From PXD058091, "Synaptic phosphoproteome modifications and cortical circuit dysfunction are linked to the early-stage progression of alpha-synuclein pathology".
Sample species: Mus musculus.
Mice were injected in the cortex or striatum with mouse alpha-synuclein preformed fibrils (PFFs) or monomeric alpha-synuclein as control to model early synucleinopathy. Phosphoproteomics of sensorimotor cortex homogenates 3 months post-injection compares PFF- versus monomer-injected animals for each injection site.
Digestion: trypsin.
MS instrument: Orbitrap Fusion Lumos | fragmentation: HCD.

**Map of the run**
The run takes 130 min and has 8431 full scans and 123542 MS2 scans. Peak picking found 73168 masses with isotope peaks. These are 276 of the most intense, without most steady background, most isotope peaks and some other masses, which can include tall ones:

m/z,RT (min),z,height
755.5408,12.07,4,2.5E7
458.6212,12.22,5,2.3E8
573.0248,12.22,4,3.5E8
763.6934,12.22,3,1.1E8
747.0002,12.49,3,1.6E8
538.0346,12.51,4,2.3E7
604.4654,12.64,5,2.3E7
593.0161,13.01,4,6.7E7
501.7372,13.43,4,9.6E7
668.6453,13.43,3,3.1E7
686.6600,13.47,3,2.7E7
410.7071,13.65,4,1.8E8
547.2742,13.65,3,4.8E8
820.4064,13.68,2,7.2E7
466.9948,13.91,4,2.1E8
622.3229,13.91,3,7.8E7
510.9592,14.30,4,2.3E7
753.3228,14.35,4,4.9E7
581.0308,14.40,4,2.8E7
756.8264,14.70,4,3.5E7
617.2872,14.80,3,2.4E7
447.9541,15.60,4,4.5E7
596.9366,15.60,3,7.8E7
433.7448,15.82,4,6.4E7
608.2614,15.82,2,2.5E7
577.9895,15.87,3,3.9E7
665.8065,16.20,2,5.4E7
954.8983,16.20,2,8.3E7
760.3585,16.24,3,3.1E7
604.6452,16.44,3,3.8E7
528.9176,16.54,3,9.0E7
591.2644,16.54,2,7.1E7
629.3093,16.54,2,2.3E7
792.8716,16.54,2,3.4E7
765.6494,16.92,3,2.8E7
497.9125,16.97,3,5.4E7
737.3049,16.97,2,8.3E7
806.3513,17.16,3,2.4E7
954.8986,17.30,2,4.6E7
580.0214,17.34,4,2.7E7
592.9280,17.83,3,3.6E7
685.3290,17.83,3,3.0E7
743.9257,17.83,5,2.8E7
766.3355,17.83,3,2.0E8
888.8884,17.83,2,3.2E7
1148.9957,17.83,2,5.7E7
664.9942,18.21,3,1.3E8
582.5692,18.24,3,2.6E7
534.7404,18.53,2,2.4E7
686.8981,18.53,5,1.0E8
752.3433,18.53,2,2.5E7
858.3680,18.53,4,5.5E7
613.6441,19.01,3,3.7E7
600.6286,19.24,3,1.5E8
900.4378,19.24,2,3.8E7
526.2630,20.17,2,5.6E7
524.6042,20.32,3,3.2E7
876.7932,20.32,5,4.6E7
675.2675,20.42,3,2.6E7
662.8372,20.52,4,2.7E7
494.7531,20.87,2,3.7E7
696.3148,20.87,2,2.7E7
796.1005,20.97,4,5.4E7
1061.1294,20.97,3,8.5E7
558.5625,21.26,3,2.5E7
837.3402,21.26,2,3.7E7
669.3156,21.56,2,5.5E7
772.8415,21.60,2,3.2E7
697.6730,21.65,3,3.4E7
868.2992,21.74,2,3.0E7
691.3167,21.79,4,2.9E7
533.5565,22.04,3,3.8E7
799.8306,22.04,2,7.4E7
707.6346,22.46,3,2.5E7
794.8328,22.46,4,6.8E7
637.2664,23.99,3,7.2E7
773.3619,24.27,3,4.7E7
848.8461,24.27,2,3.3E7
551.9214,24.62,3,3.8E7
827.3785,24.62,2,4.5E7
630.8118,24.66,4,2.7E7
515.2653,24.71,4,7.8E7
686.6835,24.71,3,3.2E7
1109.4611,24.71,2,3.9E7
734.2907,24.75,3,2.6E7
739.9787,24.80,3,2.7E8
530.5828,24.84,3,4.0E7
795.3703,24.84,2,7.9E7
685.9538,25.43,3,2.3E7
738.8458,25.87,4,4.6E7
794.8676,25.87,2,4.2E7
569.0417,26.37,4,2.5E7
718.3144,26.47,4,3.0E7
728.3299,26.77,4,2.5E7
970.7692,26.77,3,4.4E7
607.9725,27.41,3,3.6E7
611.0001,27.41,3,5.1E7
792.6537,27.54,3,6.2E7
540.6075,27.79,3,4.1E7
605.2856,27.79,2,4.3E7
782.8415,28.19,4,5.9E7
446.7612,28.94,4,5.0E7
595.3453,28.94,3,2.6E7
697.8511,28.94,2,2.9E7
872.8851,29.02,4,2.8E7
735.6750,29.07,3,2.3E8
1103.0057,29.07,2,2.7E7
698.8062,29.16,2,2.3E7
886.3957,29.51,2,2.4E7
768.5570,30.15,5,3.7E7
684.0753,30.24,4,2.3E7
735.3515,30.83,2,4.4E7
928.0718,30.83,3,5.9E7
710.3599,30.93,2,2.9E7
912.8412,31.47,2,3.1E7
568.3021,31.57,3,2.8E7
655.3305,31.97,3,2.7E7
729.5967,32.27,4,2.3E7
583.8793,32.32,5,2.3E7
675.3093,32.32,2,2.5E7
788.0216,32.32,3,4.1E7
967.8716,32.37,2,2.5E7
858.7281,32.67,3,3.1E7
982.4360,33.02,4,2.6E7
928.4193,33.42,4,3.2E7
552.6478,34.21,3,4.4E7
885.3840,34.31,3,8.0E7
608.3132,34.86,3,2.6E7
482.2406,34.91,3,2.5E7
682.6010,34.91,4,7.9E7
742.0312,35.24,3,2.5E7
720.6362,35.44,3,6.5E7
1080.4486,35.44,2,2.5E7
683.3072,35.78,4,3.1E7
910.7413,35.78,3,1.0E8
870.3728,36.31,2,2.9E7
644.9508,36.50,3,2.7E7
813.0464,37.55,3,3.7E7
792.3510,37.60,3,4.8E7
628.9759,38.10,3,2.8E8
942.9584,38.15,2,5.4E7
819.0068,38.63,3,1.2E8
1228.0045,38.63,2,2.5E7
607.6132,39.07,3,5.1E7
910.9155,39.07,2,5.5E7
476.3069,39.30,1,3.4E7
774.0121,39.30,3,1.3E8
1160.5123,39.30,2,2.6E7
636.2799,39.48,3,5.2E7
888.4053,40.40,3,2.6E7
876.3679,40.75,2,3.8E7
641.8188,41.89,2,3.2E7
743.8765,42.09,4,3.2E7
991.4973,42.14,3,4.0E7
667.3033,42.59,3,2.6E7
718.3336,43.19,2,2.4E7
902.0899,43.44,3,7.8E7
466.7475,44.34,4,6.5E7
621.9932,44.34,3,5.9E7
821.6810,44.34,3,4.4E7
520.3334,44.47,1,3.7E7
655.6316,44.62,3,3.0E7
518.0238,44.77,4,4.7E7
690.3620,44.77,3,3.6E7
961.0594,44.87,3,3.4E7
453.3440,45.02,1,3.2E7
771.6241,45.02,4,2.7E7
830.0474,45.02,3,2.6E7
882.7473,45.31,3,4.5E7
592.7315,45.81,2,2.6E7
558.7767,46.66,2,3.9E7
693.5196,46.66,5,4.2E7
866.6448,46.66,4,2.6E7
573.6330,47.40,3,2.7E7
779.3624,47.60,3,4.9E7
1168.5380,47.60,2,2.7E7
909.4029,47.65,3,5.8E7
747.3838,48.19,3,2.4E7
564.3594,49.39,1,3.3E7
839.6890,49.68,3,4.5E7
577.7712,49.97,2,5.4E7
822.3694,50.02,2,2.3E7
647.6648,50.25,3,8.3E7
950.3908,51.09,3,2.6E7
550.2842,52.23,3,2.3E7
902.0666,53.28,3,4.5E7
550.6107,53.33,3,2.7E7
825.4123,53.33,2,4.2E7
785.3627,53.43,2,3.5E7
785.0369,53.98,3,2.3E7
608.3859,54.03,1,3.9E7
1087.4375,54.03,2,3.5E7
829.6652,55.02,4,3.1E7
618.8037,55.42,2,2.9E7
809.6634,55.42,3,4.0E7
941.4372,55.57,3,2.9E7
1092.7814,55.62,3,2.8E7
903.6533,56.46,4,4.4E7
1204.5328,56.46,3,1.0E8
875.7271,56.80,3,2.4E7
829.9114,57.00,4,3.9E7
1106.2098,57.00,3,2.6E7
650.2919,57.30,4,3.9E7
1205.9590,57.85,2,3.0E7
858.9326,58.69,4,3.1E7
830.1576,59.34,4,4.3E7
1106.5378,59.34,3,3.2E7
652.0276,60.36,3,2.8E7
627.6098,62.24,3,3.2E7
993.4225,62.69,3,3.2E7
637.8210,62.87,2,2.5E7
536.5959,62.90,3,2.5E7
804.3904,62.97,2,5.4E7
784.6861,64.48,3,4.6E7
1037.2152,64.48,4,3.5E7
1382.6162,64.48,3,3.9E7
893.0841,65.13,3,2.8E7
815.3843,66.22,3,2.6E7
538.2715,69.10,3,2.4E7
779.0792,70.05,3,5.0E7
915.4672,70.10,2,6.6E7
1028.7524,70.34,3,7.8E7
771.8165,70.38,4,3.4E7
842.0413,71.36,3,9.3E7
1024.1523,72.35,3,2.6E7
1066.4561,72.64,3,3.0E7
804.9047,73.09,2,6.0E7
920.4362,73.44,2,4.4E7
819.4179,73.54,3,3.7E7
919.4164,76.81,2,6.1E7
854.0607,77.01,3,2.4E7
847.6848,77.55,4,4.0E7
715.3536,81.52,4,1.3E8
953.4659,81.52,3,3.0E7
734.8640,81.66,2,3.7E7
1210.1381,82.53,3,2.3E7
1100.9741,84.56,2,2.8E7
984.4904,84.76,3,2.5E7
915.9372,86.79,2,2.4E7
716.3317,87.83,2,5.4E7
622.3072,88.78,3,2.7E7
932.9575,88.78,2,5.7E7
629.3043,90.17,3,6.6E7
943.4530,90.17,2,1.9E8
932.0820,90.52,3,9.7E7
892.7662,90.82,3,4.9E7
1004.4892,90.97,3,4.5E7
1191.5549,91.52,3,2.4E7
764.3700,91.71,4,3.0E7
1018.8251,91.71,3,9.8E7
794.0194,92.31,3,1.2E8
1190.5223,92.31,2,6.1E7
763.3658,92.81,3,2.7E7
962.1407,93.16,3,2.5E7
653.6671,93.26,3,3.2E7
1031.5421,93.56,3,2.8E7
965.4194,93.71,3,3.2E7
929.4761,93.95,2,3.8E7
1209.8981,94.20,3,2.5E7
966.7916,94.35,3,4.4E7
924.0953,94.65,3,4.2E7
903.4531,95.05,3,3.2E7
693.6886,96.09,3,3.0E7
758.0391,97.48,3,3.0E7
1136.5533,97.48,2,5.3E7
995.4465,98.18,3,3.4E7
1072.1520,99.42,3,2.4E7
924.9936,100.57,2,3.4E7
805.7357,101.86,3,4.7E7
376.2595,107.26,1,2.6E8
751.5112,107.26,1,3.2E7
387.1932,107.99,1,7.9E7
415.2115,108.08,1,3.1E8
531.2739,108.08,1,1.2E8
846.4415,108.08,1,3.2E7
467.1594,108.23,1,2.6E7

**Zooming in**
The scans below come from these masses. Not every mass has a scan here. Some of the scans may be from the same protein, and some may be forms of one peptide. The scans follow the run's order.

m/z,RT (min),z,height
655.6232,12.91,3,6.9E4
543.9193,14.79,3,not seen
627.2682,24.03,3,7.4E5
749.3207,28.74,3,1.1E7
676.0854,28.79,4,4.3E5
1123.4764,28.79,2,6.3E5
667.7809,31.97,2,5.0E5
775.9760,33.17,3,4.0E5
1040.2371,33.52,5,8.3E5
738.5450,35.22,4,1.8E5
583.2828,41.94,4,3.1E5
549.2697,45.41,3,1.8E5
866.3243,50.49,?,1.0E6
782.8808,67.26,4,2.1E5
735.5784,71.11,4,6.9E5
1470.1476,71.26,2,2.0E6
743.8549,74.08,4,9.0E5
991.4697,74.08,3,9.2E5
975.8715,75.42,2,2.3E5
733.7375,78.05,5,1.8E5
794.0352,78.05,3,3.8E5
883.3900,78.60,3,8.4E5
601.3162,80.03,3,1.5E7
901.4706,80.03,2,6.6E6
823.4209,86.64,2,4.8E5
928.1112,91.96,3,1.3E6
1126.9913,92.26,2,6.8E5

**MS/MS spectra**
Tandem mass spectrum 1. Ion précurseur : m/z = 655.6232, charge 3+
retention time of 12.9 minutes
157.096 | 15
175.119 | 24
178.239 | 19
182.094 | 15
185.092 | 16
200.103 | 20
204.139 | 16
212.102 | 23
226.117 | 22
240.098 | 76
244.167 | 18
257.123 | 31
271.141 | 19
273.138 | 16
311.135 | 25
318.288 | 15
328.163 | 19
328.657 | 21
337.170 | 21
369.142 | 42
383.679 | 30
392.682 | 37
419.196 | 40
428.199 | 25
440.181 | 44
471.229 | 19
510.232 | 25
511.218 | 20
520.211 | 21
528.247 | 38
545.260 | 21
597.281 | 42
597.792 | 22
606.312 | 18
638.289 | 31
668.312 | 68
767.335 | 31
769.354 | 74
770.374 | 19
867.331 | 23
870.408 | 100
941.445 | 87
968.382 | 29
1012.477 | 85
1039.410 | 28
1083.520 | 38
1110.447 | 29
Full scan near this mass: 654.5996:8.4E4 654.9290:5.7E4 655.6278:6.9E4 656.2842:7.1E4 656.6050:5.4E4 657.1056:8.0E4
Ions assigned: 175.12 is y1, 200.10 is int AQ, 240.10 is b2-NH3, 257.12 is b2, 271.14 is int AAQ, 328.16 is int AQQ, 369.14 is b3-NH3, 440.18 is b4-NH3, 471.23 is y9-H3PO4++, 510.23 is b5-H2O, 511.22 is b5-NH3, 520.21 is y9++, 528.25 is b5, 597.28 is y5-H3PO4, 638.29 is b6-H2O, 668.31 is y6-H3PO4, 767.34 is b7-NH3, 769.35 is y7-H3PO4, 867.33 is y7, 870.41 is y8-H3PO4, 941.45 is y9-H3PO4, 968.38 is y8, 1012.48 is y10-H3PO4, 1039.41 is y9, 1083.52 is y11-H3PO4, 1110.45 is y10
Likeliest peptide: QQEAAQQAAATTASEHS[Phospho]R - moderate, 70% or QQEAAQQAAATTAS[Phospho]EHSR - very weak, 25%
These differ only in where the modification sits.

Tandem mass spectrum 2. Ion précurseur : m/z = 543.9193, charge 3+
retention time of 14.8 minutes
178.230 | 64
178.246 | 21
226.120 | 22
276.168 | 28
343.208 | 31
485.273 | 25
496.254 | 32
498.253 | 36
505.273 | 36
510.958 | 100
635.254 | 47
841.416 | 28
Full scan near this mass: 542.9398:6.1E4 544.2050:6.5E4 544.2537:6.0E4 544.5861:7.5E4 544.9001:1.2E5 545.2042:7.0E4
Ions assigned: 343.21 is y3, 498.25 is y10++, 635.25 is b5, 841.42 is y8
Likeliest peptide: RAT[Phospho]PEPGPESGQAPR - weak, 55% or another sequence or form - weak, 45%

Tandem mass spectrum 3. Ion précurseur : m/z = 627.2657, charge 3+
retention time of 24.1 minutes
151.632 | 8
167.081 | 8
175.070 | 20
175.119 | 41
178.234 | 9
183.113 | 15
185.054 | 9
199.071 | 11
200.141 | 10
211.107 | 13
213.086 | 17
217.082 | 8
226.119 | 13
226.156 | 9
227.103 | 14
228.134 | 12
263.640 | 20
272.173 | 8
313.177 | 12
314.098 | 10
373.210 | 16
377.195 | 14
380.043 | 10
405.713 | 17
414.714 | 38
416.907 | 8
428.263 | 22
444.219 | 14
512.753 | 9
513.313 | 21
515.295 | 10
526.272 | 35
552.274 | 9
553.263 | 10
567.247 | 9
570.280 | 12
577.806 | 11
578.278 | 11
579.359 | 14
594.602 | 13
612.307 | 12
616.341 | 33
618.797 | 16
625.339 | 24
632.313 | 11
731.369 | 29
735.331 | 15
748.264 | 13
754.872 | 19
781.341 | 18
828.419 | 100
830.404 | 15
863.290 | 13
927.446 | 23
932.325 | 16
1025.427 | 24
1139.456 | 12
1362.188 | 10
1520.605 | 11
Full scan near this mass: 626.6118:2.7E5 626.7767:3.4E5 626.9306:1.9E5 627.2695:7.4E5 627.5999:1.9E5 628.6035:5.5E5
Ions assigned: 175.12 is y1, 377.20 is b4-H3PO4, 405.71 is y8-H2O++, 414.71 is y8++, 428.26 is y4, 515.30 is y5, 616.34 is y6, 731.37 is y7, 748.26 is b7, 828.42 is y8, 863.29 is b8, 932.33 is b9-H2O
Likeliest peptide: HGS[Phospho]LSADDSTPDTSPGVR isolated at M+1 - weak, 50% or HGSLS[Phospho]ADDSTPDTSPGVR isolated at M+1 - weak, 45%
These differ only in where the modification sits.

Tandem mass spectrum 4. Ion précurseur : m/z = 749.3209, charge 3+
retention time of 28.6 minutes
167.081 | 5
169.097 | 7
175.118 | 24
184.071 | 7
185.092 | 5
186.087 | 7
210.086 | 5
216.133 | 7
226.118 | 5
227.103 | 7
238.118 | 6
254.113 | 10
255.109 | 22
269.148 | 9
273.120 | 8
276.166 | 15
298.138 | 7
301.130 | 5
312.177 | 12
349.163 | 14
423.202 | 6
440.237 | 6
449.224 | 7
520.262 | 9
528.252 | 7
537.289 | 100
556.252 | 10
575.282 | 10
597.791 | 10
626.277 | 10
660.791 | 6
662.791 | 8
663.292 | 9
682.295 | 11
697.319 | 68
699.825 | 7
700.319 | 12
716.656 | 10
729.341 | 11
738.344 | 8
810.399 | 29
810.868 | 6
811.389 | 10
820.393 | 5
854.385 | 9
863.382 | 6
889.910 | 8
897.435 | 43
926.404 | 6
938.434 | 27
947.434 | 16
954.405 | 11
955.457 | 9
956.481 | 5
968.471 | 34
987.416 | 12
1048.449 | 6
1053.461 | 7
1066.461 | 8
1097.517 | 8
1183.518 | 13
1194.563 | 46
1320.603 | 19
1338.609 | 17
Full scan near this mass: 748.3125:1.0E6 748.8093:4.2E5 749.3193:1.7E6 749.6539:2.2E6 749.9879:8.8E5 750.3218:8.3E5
Ions assigned: 167.08 is int SP-H2O, 169.10 is int PA, 175.12 is y1, 185.09 is int SP, 186.09 is b3, 226.12 is int PQ, 227.10 is int PE, 255.11 is b4-H2O, 269.15 is y4++, 273.12 is b4, 298.14 is int PEA, 301.13 is int YH, 312.18 is y2, 349.16 is y5++, 423.20 is b6-H2O, 440.24 is y3, 449.22 is y7++, 520.26 is y4-NH3, 537.29 is y4, 556.25 is int PASYH, 597.79 is y10++, 626.28 is b14-H3PO4++, 697.32 is y5, 716.66 is p-H3PO4+++, 729.34 is y13-H3PO4++, 810.40 is y6, 810.87 is y14-H3PO4++, 854.39 is y15-H3PO4++, 889.91 is y16-H3PO4++, 897.44 is y7, 938.43 is y17-H3PO4++, 954.41 is b11-H3PO4, 968.47 is y8, 987.42 is y17++, 1097.52 is y9, 1194.56 is y10, 1320.60 is y12-H3PO4
Likeliest peptide: AGGSPASYHGS[Phospho]PEASLC[Carbamidomethyl]PQHR - strong, 85% or AGGSPAS[Phospho]YHGSPEASLC[Carbamidomethyl]PQHR - very weak, 15%
These differ only in where the modification sits.

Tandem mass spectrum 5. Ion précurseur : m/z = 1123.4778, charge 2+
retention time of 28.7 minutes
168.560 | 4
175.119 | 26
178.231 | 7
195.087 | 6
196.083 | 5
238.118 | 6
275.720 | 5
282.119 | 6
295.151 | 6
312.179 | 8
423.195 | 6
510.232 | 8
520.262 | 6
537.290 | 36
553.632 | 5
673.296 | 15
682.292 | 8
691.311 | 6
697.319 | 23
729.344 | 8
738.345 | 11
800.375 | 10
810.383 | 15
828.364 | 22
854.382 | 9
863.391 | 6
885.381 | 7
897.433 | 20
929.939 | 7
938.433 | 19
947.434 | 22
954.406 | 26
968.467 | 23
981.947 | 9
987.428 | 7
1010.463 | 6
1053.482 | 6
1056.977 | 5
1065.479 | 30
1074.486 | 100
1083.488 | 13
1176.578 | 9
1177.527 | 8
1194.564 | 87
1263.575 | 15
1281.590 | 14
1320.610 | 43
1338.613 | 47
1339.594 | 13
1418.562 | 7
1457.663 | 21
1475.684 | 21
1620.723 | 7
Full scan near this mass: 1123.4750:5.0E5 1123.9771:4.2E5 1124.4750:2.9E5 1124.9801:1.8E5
Same neutral mass as scan 4, in a different charge state and at about the same time. Recurring here: that scan's y1, y2, y4, y5, y7, y8, y10 and y17++.
Ions assigned: 175.12 is y1, 195.09 is int HG, 295.15 is y2-NH3, 312.18 is y2, 423.20 is b6-H2O, 510.23 is b7-H2O, 520.26 is y4-NH3, 537.29 is y4, 673.30 is b8-H2O, 691.31 is b8, 697.32 is y5, 729.34 is y13-H3PO4++, 828.36 is b9, 854.38 is y15-H3PO4++, 885.38 is b10, 897.43 is y7, 938.43 is y17-H3PO4++, 954.41 is b11-H3PO4, 968.47 is y8, 981.95 is y18-H3PO4++, 987.43 is y17++, 1010.46 is y19-H3PO4++, 1074.49 is p-H3PO4++, 1176.58 is y10-H2O, 1177.53 is y10-NH3, 1194.56 is y10, 1263.58 is y11-H3PO4, 1320.61 is y12-H3PO4, 1418.56 is y12, 1457.66 is y13-H3PO4, 1620.72 is y14-H3PO4
Likeliest peptide: AGGSPASYHGS[Phospho]PEASLC[Carbamidomethyl]PQHR - strong, 90% or AGGS[Phospho]PASYHGSPEASLC[Carbamidomethyl]PQHR - very weak, 10%
These differ only in where the modification sits.

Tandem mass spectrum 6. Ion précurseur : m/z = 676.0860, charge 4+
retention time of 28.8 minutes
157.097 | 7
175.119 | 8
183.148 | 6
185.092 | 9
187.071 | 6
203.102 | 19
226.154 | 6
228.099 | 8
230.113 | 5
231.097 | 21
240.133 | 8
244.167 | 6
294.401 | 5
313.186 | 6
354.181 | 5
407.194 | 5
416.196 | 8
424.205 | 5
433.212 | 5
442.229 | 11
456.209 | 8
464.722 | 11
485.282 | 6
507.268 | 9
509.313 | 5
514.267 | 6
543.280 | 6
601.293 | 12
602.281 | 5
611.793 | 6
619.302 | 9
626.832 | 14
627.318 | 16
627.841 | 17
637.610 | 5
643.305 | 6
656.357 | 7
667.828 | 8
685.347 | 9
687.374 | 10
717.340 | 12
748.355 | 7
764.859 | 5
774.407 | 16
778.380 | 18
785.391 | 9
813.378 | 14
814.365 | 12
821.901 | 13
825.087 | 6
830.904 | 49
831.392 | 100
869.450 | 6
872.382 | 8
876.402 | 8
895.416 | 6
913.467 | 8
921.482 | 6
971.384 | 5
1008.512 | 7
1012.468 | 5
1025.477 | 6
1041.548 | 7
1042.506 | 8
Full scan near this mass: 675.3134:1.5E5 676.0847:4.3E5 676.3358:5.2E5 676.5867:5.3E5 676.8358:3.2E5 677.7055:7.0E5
Ions assigned: nothing assigned
Likeliest peptide: no reliable match

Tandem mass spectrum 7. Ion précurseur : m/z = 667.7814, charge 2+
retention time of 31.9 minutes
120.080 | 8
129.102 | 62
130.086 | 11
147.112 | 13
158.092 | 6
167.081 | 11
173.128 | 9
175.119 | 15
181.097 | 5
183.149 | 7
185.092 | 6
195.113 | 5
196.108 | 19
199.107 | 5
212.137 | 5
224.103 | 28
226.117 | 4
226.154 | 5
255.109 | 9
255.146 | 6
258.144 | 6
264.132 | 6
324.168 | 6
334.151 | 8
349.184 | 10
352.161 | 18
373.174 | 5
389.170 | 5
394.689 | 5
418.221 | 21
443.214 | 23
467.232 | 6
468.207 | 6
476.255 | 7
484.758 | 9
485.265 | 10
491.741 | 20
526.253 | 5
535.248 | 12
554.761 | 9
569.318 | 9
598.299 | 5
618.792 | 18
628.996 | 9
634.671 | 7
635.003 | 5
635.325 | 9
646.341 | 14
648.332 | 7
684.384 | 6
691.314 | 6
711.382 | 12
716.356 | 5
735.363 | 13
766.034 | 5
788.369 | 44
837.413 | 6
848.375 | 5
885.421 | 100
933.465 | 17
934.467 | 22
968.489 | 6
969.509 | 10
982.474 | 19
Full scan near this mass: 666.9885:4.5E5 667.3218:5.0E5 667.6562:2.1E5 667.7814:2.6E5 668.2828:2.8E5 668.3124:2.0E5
Ions assigned: 158.09 is a3, 175.12 is y1, 255.11 is b4-H3PO4, 352.16 is b5-H3PO4, 394.69 is y7++, 418.22 is y3, 443.21 is y8++, 468.21 is int PPASD, 491.74 is y9++, 526.25 is y10-H3PO4++, 554.76 is y11-H3PO4++, 618.79 is p-H3PO4++, 691.31 is y6, 788.37 is y7, 885.42 is y8, 982.47 is y9
Likeliest peptide: GAGS[Phospho]PPPASDWGR - very strong, 99%

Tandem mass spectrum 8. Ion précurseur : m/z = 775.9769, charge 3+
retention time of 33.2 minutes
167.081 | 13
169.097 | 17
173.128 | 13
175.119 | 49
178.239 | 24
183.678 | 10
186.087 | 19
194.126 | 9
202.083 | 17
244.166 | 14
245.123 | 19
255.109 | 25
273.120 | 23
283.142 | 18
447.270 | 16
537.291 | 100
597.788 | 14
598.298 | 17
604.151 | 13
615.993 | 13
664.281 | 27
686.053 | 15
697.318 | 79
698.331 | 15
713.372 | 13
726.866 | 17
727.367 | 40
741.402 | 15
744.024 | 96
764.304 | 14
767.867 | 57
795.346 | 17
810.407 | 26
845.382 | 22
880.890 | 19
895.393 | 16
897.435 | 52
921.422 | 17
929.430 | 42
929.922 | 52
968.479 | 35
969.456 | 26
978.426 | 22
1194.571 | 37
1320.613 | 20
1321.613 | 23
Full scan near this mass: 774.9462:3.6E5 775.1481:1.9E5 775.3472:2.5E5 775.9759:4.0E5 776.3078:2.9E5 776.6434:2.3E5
Against scan 5, this peptide measures about 79.97 Da heavier. The peaks in common include scan 5's y1, y4, y5, y7, y8 and y10.
Ions assigned: 169.10 is int PA, 175.12 is y1, 186.09 is b3, 202.08 is int GGS, 245.12 is a4, 255.11 is b4-H2O, 273.12 is b4, 537.29 is y4, 597.79 is y10++, 697.32 is y5, 810.41 is y6, 897.44 is y7, 968.48 is y8, 978.43 is y17-H3PO4++, 1194.57 is y10, 1320.61 is y12-H3PO4, 1321.61 is y12-H3PO4 isotope
Likeliest peptide: AGGSPAS[Phospho]YHGS[Phospho]PEASLC[Carbamidomethyl]PQHR - moderate, 70% or AGGSPASY[Phospho]HGS[Phospho]PEASLC[Carbamidomethyl]PQHR - very weak, 20% or AGGS[Phospho]PASYHGS[Phospho]PEASLC[Carbamidomethyl]PQHR - very weak, 5%
These differ only in where the modification sits.

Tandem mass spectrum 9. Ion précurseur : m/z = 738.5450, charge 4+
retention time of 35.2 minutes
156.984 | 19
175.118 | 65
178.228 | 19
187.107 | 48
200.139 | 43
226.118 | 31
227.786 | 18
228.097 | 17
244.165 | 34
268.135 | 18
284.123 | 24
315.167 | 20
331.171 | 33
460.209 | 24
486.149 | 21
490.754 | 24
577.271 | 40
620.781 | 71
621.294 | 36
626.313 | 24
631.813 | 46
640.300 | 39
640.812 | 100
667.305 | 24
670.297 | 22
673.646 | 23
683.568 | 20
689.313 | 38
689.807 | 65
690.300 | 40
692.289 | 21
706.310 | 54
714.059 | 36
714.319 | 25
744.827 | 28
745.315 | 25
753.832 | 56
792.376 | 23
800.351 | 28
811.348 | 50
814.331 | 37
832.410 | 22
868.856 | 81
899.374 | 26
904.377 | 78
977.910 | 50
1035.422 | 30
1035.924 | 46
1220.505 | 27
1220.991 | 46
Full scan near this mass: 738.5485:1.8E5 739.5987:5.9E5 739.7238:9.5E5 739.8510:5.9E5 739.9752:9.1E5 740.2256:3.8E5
Ions assigned: 175.12 is y1, 200.14 is b2, 315.17 is b3, 331.17 is y5++, 577.27 is y9++, 620.78 is y10++, 689.31 is y11++, 714.06 is p-H3PO4++++, 744.83 is y12-H2O++, 745.32 is y12-NH3++, 753.83 is y12++, 811.35 is y13++, 868.86 is y14++, 899.37 is b9-H3PO4, 904.38 is y15++, 977.91 is y16++, 1035.42 is y17++, 1035.92 is y17++ isotope
Likeliest peptide: AKDVGS[Phospho]EN[Deamidated]DFADDEHSTFEDNESRR - strong, 85% or another sequence or form - very weak, 15%

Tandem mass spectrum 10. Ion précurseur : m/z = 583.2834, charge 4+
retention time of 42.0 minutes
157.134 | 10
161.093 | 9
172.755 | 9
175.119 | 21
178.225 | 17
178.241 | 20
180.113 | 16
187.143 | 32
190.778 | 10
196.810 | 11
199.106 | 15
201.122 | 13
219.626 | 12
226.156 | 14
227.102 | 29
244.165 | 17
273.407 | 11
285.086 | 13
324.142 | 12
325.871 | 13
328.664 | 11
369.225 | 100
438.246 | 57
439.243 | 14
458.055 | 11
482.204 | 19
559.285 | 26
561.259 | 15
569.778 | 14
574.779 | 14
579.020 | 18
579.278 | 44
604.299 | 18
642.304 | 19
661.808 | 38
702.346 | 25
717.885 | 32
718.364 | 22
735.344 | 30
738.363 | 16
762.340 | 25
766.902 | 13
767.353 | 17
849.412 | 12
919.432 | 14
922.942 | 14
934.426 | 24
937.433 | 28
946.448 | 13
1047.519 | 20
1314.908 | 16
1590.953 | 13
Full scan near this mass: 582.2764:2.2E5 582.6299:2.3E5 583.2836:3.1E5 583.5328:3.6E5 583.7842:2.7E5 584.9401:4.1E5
Ions assigned: 175.12 is y1, 219.63 is y4-H3PO4++, 226.16 is b2, 369.23 is y3, 438.25 is y4-H3PO4, 579.02 is p-NH3++++, 642.30 is y11++, 738.36 is b13-NH3++, 762.34 is b6, 849.41 is y15++, 922.94 is y16++, 934.43 is b8, 1047.52 is b9
Likeliest peptide: KPEMFETAIKESTSSKS[Phospho]PPR - strong, 90%

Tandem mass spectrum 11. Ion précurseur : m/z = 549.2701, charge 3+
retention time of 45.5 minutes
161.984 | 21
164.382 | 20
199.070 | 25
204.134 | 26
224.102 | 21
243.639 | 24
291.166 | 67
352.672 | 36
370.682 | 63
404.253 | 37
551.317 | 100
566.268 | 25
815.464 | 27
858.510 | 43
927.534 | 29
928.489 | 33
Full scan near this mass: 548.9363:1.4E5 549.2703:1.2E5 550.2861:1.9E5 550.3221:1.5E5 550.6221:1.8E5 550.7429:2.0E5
Ions assigned: 199.07 is b2-H2O, 204.13 is y2, 291.17 is y3, 404.25 is y4, 551.32 is y5, 858.51 is y8, 927.53 is y9-H3PO4
Likeliest peptide: ESTSSKS[Phospho]PPIFLSGK isolated at M+1 - weak, 50% or ES[Phospho]TSSKSPPIFLSGK isolated at M+1 - very weak, 20% or ESTSS[Phospho]KSPPIFLSGK isolated at M+1 - very weak, 10% or ESTS[Phospho]SKSPPIFLSGK isolated at M+1 - very weak, 10% or another sequence or form - very weak, 10%
These differ only in where the modification sits.

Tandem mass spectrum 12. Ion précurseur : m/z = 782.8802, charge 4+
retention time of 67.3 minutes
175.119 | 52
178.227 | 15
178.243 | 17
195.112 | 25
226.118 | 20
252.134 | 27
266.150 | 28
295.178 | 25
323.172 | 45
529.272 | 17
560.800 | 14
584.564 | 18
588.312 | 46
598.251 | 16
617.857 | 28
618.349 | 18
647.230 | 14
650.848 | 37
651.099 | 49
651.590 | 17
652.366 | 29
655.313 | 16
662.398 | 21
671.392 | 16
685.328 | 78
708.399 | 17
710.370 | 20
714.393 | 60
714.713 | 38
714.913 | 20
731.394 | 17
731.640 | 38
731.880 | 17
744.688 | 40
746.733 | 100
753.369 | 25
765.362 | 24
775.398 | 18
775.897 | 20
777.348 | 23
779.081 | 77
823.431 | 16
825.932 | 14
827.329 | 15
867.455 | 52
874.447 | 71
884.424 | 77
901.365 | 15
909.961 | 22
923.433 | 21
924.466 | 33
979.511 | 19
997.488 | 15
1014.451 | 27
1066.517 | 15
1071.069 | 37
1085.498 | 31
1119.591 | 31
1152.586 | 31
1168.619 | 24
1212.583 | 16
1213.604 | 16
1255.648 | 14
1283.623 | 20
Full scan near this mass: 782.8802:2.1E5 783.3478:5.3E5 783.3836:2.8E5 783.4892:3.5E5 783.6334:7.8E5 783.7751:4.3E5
Ions assigned: 175.12 is y1, 226.12 is int PAG, 617.86 is y11++, 652.37 is y12-H3PO4++, 775.40 is y14-H3PO4++, 775.90 is y14-H3PO4++ isotope, 825.93 is y15-H3PO4++, 874.45 is y16-H3PO4++, 884.42 is b7, 909.96 is y17-H3PO4++, 923.43 is y16++, 979.51 is b8-H2O, 1066.52 is y19++, 1212.58 is b10, 1255.65 is a11, 1283.62 is b11
Likeliest peptide: RLSPWEDLSQAPTMDS[Phospho]PLEKNPRPAGR - strong, 90%

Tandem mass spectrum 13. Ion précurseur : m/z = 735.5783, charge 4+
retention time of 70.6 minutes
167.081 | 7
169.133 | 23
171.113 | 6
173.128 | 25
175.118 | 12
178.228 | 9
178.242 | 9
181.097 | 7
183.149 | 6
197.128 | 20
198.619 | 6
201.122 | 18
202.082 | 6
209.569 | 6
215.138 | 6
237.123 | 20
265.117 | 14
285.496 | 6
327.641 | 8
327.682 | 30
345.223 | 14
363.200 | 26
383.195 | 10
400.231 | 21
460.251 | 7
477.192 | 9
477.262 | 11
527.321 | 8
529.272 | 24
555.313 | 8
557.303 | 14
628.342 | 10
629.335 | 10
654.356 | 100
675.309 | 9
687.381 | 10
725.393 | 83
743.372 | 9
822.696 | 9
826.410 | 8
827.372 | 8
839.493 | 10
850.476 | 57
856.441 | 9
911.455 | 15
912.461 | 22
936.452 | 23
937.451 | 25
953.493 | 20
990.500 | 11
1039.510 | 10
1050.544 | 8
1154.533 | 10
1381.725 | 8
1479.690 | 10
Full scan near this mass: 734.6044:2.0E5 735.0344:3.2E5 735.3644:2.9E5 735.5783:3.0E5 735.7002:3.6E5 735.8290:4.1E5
Ions assigned: 175.12 is y1, 237.12 is a2, 265.12 is b2, 327.68 is y6++, 345.22 is y3, 460.25 is y4, 477.19 is b4-H3PO4, 557.30 is y5, 654.36 is y6, 675.31 is int PTFSNQ, 850.48 is y8
Likeliest peptide: TYET[Phospho]PPPS[Phospho]PGLDPTFSNQPVPPDAVR - moderate, 80% or another sequence or form - very weak, 20%

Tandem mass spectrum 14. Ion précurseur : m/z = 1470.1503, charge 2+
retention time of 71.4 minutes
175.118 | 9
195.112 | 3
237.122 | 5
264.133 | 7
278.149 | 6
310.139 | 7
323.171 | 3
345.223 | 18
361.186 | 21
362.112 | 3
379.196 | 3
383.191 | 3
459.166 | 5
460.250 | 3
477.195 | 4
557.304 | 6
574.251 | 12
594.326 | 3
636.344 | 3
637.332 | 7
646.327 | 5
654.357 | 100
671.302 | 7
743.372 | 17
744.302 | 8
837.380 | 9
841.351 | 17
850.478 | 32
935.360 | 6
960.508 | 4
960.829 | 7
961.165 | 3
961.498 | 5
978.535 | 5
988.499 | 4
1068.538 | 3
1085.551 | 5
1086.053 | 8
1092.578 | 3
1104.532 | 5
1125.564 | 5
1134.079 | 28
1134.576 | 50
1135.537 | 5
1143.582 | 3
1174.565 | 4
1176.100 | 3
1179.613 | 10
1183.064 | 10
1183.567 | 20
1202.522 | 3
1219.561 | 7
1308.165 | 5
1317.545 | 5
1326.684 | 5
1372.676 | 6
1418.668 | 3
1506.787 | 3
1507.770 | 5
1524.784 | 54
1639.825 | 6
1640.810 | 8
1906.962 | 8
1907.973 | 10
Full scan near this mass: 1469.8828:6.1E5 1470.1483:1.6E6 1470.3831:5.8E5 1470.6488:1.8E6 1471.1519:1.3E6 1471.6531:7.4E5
Ions assigned: 175.12 is y1, 195.11 is int PP, 237.12 is a2, 310.14 is int PPD, 345.22 is y3, 362.11 is int PPS[Phospho], 383.19 is int PGLD, 459.17 is int PPPS[Phospho], 460.25 is y4, 477.20 is b4-H3PO4, 557.30 is y5, 574.25 is b5-H3PO4, 636.34 is y6-H2O, 637.33 is y6-NH3, 654.36 is y6, 671.30 is b6-H3PO4, 850.48 is y8, 935.36 is b8-H3PO4, 978.54 is y9, 988.50 is y19-H3PO4++, 1085.55 is y21-H3PO4++, 1086.05 is y21-H3PO4++ isotope, 1092.58 is y10, 1134.08 is y22-H3PO4++, 1134.58 is y22-H3PO4++ isotope, 1179.61 is y11, 1183.06 is y22++, 1183.57 is y22++ isotope, 1202.52 is b11-H3PO4, 1317.55 is b12-H3PO4, 1326.68 is y12, 1524.78 is y14, 1906.96 is y18, 1907.97 is y18 isotope
Likeliest peptide: TYET[Phospho]PPPS[Phospho]PGLDPTFSNQPVPPDAVR - weak, 55% or T[Phospho]YETPPPS[Phospho]PGLDPTFSNQPVPPDAVR - weak, 45%
These differ only in where the modification sits.

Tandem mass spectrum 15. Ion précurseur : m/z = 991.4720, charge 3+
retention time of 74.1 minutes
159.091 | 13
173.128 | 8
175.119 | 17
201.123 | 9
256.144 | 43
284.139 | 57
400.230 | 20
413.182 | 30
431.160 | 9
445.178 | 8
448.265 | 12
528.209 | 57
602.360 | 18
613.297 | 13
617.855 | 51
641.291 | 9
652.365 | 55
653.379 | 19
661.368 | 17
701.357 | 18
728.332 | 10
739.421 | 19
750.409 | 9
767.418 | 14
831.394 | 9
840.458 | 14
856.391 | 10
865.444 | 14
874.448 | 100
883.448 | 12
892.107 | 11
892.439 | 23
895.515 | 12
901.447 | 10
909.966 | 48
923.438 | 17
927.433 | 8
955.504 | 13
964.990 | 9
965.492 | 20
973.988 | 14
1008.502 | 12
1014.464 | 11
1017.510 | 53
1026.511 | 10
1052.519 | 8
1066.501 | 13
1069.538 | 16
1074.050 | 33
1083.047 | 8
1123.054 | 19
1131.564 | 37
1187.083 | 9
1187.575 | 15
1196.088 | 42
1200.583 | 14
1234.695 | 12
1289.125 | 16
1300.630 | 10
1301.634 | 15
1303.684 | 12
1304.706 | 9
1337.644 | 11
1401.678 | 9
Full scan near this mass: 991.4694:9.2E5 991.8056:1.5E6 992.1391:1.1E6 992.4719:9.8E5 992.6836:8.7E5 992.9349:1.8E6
Against scan 12, this peptide measures about 156.10 Da lighter. Recurring here: scan 12's y1, y11++, y16++ and y19++. Moved by the same mass: that scan's b7 to 728.33 (b6 here).
Ions assigned: 159.09 is imm W, 173.13 is a2, 175.12 is y1, 201.12 is b2, 256.14 is int PW-CO, 284.14 is int PW, 400.23 is y4, 413.18 is int PWE, 445.18 is int PTMD, 448.27 is y8++, 528.21 is int PWED, 613.30 is b5, 617.86 is y11++, 641.29 is int PWEDL, 652.37 is y12-H3PO4++, 653.38 is y6, 701.36 is y12++, 728.33 is b6, 750.41 is y7-NH3, 767.42 is y7, 874.45 is y16-H3PO4++, 895.52 is y8, 909.97 is y17-H3PO4++, 923.44 is y16++, 973.99 is y18-H3PO4++, 1014.46 is y18-NH3++, 1017.51 is y19-H3PO4++, 1066.50 is y19++, 1074.05 is y20-H3PO4++, 1123.05 is y20++, 1131.56 is y21-H3PO4++, 1196.09 is y22-H3PO4++, 1234.70 is y11, 1289.13 is y23-H3PO4++, 1337.64 is y24-H3PO4++, 1401.68 is y12
Likeliest peptide: LSPWEDLSQAPTMDS[Phospho]PLEKNPRPAGR - strong, 95%

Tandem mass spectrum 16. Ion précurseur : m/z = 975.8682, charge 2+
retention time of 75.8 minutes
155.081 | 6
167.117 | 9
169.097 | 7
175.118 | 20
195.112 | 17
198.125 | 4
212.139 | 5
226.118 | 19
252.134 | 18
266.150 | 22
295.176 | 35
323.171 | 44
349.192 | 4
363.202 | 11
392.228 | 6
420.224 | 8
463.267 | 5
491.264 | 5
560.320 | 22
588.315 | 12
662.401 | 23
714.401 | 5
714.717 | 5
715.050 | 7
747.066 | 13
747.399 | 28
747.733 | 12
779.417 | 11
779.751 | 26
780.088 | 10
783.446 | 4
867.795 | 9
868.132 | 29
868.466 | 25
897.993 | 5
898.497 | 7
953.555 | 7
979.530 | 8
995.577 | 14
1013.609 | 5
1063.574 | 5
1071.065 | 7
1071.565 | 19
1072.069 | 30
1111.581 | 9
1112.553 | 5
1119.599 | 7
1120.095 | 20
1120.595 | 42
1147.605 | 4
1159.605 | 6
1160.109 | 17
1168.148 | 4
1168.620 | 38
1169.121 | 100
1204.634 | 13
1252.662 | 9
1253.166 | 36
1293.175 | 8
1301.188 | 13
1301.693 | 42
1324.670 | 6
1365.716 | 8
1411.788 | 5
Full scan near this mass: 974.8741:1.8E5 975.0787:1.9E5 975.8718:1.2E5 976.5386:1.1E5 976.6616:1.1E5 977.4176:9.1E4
Ions assigned: nothing assigned
Likeliest peptide: unknown

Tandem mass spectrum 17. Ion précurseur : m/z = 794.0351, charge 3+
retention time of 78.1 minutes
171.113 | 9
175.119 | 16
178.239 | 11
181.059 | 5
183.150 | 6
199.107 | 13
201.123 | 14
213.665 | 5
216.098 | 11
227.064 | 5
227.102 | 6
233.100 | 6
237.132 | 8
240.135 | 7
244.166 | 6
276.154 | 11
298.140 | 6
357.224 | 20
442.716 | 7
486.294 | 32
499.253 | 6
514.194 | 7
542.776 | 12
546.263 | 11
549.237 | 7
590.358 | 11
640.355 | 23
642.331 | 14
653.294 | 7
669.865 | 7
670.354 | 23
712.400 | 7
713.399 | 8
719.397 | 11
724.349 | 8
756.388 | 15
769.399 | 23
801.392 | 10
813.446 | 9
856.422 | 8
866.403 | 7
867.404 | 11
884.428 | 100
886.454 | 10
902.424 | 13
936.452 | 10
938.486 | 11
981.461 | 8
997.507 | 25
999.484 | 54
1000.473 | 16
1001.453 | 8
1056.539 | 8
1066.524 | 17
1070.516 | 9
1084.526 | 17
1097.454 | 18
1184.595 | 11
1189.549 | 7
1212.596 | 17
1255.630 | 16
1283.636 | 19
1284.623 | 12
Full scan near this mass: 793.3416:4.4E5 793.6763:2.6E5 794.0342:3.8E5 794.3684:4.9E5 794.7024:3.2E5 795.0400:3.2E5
Against scan 12, this peptide measures about 748.41 Da lighter. The peaks in common include that scan's b7, b10 and b11. Moved by the same mass, divided by the ion's charge: scan 12's y16++ to 549.24 (y9++ here).
Ions assigned: 171.11 is int PT-CO, 199.11 is int PT, 201.12 is int LS, 216.10 is int SQ, 276.15 is y2, 357.22 is b3, 442.72 is b7++, 486.29 is y4, 499.25 is b8++, 542.78 is b9++, 549.24 is y9++, 640.36 is b5, 642.33 is b11++, 653.29 is y5, 769.40 is b6, 801.39 is y7-H3PO4, 866.40 is b7-H2O, 867.40 is b7-NH3, 884.43 is b7, 902.42 is y8-H3PO4, 997.51 is b8, 999.48 is y9-H3PO4, 1056.54 is a9, 1066.52 is b9-H2O, 1070.52 is y10-H3PO4, 1084.53 is b9, 1097.45 is y9, 1212.60 is b10, 1283.64 is b11
Likeliest peptide: RLSPWEDLSQAPTMDS[Phospho]PLEK - very strong, 99%

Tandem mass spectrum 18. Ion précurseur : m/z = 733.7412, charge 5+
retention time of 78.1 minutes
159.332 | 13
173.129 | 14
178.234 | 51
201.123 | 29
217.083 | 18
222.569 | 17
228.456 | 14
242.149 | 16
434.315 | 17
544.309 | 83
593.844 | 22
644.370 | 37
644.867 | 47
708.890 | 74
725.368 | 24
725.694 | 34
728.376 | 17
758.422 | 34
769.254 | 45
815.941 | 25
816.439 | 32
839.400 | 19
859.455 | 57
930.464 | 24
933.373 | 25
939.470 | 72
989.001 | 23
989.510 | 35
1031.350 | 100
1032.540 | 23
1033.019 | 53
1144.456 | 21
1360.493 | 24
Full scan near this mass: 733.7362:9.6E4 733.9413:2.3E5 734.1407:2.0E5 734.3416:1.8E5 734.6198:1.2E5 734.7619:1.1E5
Ions assigned: 173.13 is int IS-CO, 201.12 is int IS, 217.08 is int SE, 242.15 is int IQ, 544.31 is y9++, 593.84 is y10++, 644.37 is y11++, 644.87 is y11++ isotope, 708.89 is y12++, 758.42 is y13++, 769.25 is b7, 815.94 is y14++, 816.44 is y14++ isotope, 859.46 is y15++, 930.46 is y16-H2O++, 933.37 is b9-H3PO4, 939.47 is y16++, 989.00 is y17++, 989.51 is y17++ isotope, 1031.35 is b9, 1360.49 is b12
Likeliest peptide: RGS[Phospho]DASDFDISEIQSVC[Carbamidomethyl]SDVETVPQTHRPVPR - moderate, 65% or RGSDAS[Phospho]DFDISEIQSVC[Carbamidomethyl]SDVETVPQTHRPVPR - very weak, 25%
These differ only in where the modification sits.

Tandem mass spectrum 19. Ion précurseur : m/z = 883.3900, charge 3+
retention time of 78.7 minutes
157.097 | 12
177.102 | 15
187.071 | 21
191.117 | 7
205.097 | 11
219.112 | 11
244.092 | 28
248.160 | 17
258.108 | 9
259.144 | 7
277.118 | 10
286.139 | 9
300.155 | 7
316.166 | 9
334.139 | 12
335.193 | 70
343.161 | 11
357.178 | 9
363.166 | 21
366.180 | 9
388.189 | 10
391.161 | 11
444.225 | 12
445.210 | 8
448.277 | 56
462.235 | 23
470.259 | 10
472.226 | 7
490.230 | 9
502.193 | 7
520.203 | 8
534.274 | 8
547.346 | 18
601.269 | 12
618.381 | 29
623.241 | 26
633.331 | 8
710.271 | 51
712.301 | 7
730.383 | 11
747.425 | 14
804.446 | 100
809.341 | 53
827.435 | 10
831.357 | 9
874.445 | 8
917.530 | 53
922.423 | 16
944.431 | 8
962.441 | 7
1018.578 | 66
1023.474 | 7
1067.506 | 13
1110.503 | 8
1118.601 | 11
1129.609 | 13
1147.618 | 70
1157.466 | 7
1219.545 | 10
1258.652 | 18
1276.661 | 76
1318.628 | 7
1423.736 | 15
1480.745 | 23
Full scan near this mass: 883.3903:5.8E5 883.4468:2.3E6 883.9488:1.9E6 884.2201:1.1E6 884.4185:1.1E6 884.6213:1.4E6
Ions assigned: 191.12 is a2, 219.11 is b2, 366.18 is b3, 534.27 is b5, 623.24 is y5, 710.27 is y6, 809.34 is y7, 922.42 is y8, 1023.47 is y9, 1110.50 is y10
Likeliest peptide: AFFPAPPSSS[Phospho]PVSGESTIVSGAC[Carbamidomethyl]C[Carbamidomethyl]R - weak, 40% or AFFPAPPSSSPVS[Phospho]GESTIVSGAC[Carbamidomethyl]C[Carbamidomethyl]R - very weak, 25% or AFFPAPPSS[Phospho]SPVSGESTIVSGAC[Carbamidomethyl]C[Carbamidomethyl]R - very weak, 10% or AFFPAPPS[Phospho]SSPVSGESTIVSGAC[Carbamidomethyl]C[Carbamidomethyl]R - very weak, 10% or another sequence or form - very weak, 15%
These differ only in where the modification sits.
Probable co-eluting peptide: VGEGFEETLGEAVISTK (2+), giving 157.10 is b2, 248.16 is y2, 286.14 is b3, 335.19 is y3, 343.16 is b4, 448.28 is y4, 490.23 is b5, 547.35 is y5, 618.38 is y6, 747.43 is y7, 804.45 is y8, 917.53 is y9, 962.44 is b9, 1018.58 is y10, 1147.62 is y11, 1219.55 is b12, 1276.66 is y12, 1423.74 is y13, 1480.75 is y14

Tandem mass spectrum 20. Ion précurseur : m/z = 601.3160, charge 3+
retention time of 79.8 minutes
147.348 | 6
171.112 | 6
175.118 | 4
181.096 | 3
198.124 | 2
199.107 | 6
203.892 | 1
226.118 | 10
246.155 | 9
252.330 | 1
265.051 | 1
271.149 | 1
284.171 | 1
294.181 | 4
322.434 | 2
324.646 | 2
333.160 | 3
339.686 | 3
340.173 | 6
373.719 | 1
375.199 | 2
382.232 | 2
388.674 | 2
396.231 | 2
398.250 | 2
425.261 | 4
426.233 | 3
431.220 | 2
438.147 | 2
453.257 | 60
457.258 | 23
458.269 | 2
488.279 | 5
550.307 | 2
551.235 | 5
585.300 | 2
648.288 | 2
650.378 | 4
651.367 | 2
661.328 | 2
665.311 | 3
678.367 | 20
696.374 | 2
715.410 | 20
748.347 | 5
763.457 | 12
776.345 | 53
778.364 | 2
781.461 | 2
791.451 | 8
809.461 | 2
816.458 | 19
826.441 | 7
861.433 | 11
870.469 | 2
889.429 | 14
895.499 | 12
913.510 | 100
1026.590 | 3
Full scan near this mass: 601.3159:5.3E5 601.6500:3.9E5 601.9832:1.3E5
Ions assigned: 171.11 is int PT-CO, 175.12 is y1, 181.10 is int PT-H2O, 198.12 is int PQ-CO, 199.11 is int PT, 226.12 is int PQ, 246.16 is y2, 271.15 is b2, 324.65 is b5++, 339.69 is b6-H3PO4++, 340.17 is b3-H3PO4, 375.20 is y3, 388.67 is b6++, 396.23 is b7-H3PO4++, 426.23 is int PTLN, 438.15 is b3, 453.26 is b4-H3PO4, 457.26 is y8++, 488.28 is y4, 550.31 is b5-H3PO4, 551.24 is b4, 585.30 is y5-NH3, 648.29 is b5, 678.37 is b6-H3PO4, 715.41 is y6, 748.35 is a6, 776.35 is b6, 791.45 is b7-H3PO4, 816.46 is y7, 861.43 is a7, 889.43 is b7, 895.50 is y8-H2O, 913.51 is y8, 1026.59 is y9
Likeliest peptide: RNS[Phospho]LPQIPTLNLEAR - very strong, 99%

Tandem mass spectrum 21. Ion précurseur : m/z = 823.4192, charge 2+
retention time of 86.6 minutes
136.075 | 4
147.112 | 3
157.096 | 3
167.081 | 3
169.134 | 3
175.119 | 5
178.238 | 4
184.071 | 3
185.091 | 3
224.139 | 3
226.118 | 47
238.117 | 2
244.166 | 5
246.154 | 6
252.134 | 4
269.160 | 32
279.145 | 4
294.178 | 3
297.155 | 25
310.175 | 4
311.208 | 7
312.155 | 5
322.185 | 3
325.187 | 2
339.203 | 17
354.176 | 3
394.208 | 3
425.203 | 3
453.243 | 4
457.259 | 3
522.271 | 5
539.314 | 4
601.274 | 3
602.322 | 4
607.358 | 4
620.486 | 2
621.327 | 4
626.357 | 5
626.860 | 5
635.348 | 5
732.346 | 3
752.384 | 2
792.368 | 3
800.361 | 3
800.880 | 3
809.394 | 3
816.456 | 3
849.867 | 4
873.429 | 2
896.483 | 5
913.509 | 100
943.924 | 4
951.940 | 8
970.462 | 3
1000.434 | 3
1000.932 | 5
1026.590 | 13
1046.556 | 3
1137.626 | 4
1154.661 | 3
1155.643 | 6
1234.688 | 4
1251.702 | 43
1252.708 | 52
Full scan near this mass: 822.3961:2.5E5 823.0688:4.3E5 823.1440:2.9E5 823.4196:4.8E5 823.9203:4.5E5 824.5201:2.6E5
Compared with scan 20, the neutral mass is about 156.10 Da lighter. Recurring here: scan 20's y1, y2, y7, y8, y8++ and y9.
Ions assigned: 175.12 is y1, 184.07 is b2-H3PO4, 226.12 is int PQ, 246.15 is y2, 297.16 is b3-H3PO4, 339.20 is int LPQ, 394.21 is b4-H3PO4, 457.26 is y8++, 522.27 is b5-H3PO4, 539.31 is int PTLNL, 602.32 is y5, 626.36 is y11++, 626.86 is y11++ isotope, 635.35 is b6-H3PO4, 816.46 is y7, 896.48 is y8-NH3, 913.51 is y8, 1026.59 is y9, 1137.63 is y10-NH3, 1154.66 is y10, 1234.69 is y11-NH3, 1251.70 is y11, 1252.71 is y11 isotope
Likeliest peptide: NS[Phospho]LPQIPTLNLEAR - very strong, 99%

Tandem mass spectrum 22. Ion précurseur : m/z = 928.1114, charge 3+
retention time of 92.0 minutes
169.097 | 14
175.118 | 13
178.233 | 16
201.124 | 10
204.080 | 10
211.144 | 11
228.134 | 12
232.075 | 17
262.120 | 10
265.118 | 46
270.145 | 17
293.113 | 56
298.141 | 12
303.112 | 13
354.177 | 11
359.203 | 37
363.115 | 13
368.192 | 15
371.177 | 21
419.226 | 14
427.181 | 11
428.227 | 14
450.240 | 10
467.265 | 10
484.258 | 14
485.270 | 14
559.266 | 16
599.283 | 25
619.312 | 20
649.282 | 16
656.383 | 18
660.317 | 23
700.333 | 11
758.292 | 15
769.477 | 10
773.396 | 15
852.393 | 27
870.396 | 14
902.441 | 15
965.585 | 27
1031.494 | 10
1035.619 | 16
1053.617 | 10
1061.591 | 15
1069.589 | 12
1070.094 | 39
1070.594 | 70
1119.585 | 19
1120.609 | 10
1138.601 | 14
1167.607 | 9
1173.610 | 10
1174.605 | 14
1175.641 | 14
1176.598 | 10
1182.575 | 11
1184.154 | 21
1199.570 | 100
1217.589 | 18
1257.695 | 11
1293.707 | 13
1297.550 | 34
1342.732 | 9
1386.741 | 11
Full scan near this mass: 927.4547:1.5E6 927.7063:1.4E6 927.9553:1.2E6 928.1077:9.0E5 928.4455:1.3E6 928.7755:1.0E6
Ions assigned: 175.12 is y1, 228.13 is b2, 298.14 is int PAE, 359.20 is y3, 368.19 is b4-H2O, 371.18 is int PC[Carbamidomethyl]L, 427.18 is y7-H2O++, 428.23 is y4-H3PO4, 467.27 is b5-H2O, 484.26 is int PC[Carbamidomethyl]LL, 485.27 is b5, 559.27 is y5-H3PO4, 599.28 is int PC[Carbamidomethyl]LLD, 649.28 is y11++, 660.32 is y6-H3PO4, 700.33 is int PC[Carbamidomethyl]LLDT, 758.29 is y6, 773.40 is y7-H3PO4, 852.39 is y23+++, 902.44 is y8-H3PO4, 1031.49 is y9-H3PO4, 1199.57 is y11-H3PO4, 1297.55 is y11
Likeliest peptide: LNGTVPC[Carbamidomethyl]LLDTSTIPAEELTMS[Phospho]PSR - strong, 90%

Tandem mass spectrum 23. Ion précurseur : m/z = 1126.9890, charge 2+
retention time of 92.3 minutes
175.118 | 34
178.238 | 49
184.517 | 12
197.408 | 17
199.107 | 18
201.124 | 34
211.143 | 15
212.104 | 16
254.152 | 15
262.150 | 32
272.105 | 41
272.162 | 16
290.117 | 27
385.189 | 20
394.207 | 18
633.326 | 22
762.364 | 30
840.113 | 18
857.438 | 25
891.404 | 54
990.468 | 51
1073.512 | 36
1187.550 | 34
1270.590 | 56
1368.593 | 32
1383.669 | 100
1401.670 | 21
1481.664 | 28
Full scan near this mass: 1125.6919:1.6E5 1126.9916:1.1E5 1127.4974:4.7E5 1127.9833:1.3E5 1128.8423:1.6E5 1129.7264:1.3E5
Ions assigned: 175.12 is y1, 201.12 is int SI, 262.15 is y2, 272.11 is b3-H2O, 272.16 is int SIA, 290.12 is b3, 385.19 is b4-H2O, 633.33 is y5, 762.36 is y6, 891.40 is y7, 990.47 is y8, 1073.51 is y9-H3PO4, 1187.55 is y10-H3PO4, 1401.67 is y12-H3PO4, 1481.66 is y12-H2O
Likeliest peptide: AMSIAS[Phospho]ILTNT[Phospho]VEELEESR - moderate, 75% or AMSIAS[Phospho]ILT[Phospho]NTVEELEESR - very weak, 5% or AMSIASILT[Phospho]NT[Phospho]VEELEESR - very weak, 5% or AMS[Phospho]IASILTNT[Phospho]VEELEESR - very weak, 5%
These differ only in where the modification sits.

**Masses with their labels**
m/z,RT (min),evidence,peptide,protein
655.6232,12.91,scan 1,QQEAAQQAAATTASEHS[Phospho]R (site uncertain),Scn1a
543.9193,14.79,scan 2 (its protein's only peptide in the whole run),RAT[Phospho]PEPGPESGQAPR (uncertain),"C2cd4c, if the peptide is right (rests on one peptide)"
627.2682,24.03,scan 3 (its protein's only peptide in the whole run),HGS[Phospho]LSADDSTPDTSPGVR isolated at M+1 (site uncertain),C2cd4c (rests on one peptide)
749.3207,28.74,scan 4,AGGSPASYHGS[Phospho]PEASLC[Carbamidomethyl]PQHR (site uncertain),Epn2
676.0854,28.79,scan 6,not assigned,-
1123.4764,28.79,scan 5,AGGSPASYHGS[Phospho]PEASLC[Carbamidomethyl]PQHR (site uncertain),Epn2
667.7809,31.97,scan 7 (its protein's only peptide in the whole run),GAGS[Phospho]PPPASDWGR,Fbxo4 (rests on one peptide)
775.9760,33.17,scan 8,AGGSPAS[Phospho]YHGS[Phospho]PEASLC[Carbamidomethyl]PQHR (site uncertain),Epn2
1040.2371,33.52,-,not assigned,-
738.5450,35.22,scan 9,AKDVGS[Phospho]EN[Deamidated]DFADDEHSTFEDNESRR,Scn1a
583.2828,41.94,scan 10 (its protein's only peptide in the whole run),KPEMFETAIKESTSSKS[Phospho]PPR,Gtf2i (rests on one peptide)
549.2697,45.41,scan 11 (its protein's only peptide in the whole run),ESTSSKS[Phospho]PPIFLSGK isolated at M+1 (site uncertain),a variant or close relative of Gtf2i (rests on one peptide)
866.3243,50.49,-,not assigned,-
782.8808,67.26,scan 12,RLSPWEDLSQAPTMDS[Phospho]PLEKNPRPAGR,Plppr2
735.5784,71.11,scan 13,TYET[Phospho]PPPS[Phospho]PGLDPTFSNQPVPPDAVR (uncertain),"Mpp2, if the peptide is right"
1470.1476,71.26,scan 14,TYET[Phospho]PPPS[Phospho]PGLDPTFSNQPVPPDAVR (site uncertain),Mpp2
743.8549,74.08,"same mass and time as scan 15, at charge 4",LSPWEDLSQAPTMDS[Phospho]PLEKNPRPAGR,Plppr2
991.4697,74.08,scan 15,LSPWEDLSQAPTMDS[Phospho]PLEKNPRPAGR,Plppr2
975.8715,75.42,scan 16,not assigned,-
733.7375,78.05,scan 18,RGS[Phospho]DASDFDISEIQSVC[Carbamidomethyl]SDVETVPQTHRPVPR (site uncertain),Dst
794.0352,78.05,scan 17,RLSPWEDLSQAPTMDS[Phospho]PLEK,Plppr2
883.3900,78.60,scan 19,AFFPAPPSSS[Phospho]PVSGESTIVSGAC[Carbamidomethyl]C[Carbamidomethyl]R (site uncertain),Plppr2
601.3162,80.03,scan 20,RNS[Phospho]LPQIPTLNLEAR,Ptk2b
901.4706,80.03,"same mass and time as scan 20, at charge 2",RNS[Phospho]LPQIPTLNLEAR,Ptk2b
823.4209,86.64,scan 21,NS[Phospho]LPQIPTLNLEAR,Ptk2b
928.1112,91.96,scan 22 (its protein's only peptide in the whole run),LNGTVPC[Carbamidomethyl]LLDTSTIPAEELTMS[Phospho]PSR,Strada (rests on one peptide)
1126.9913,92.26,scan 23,AMSIAS[Phospho]ILTNT[Phospho]VEELEESR (site uncertain),Scn1a

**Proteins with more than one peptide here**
- Scans 1, 9 and 23: 3 peptides of Sodium channel protein type 1 subunit alpha (Scn1a, A2APX8). These scans cover residues 454-471, 581-605 and 713-731 of its 2009 residues.
- Scans 10 and 11: 2 peptides of General transcription factor II-I (Gtf2i, Q9ESZ8) or of its close relatives.
- Scans 12, 15, 17 and 19: 4 peptides of Phospholipid phosphatase-related protein type 2 (Plppr2, Q8VCY8). These scans cover residues 94-118 and 297-323 of its 343 residues.
- Scans 20 and 21: 2 peptides of Protein-tyrosine kinase 2-beta (Ptk2b, Q9QVP9). These scans cover residues 373-387 of its 1009 residues.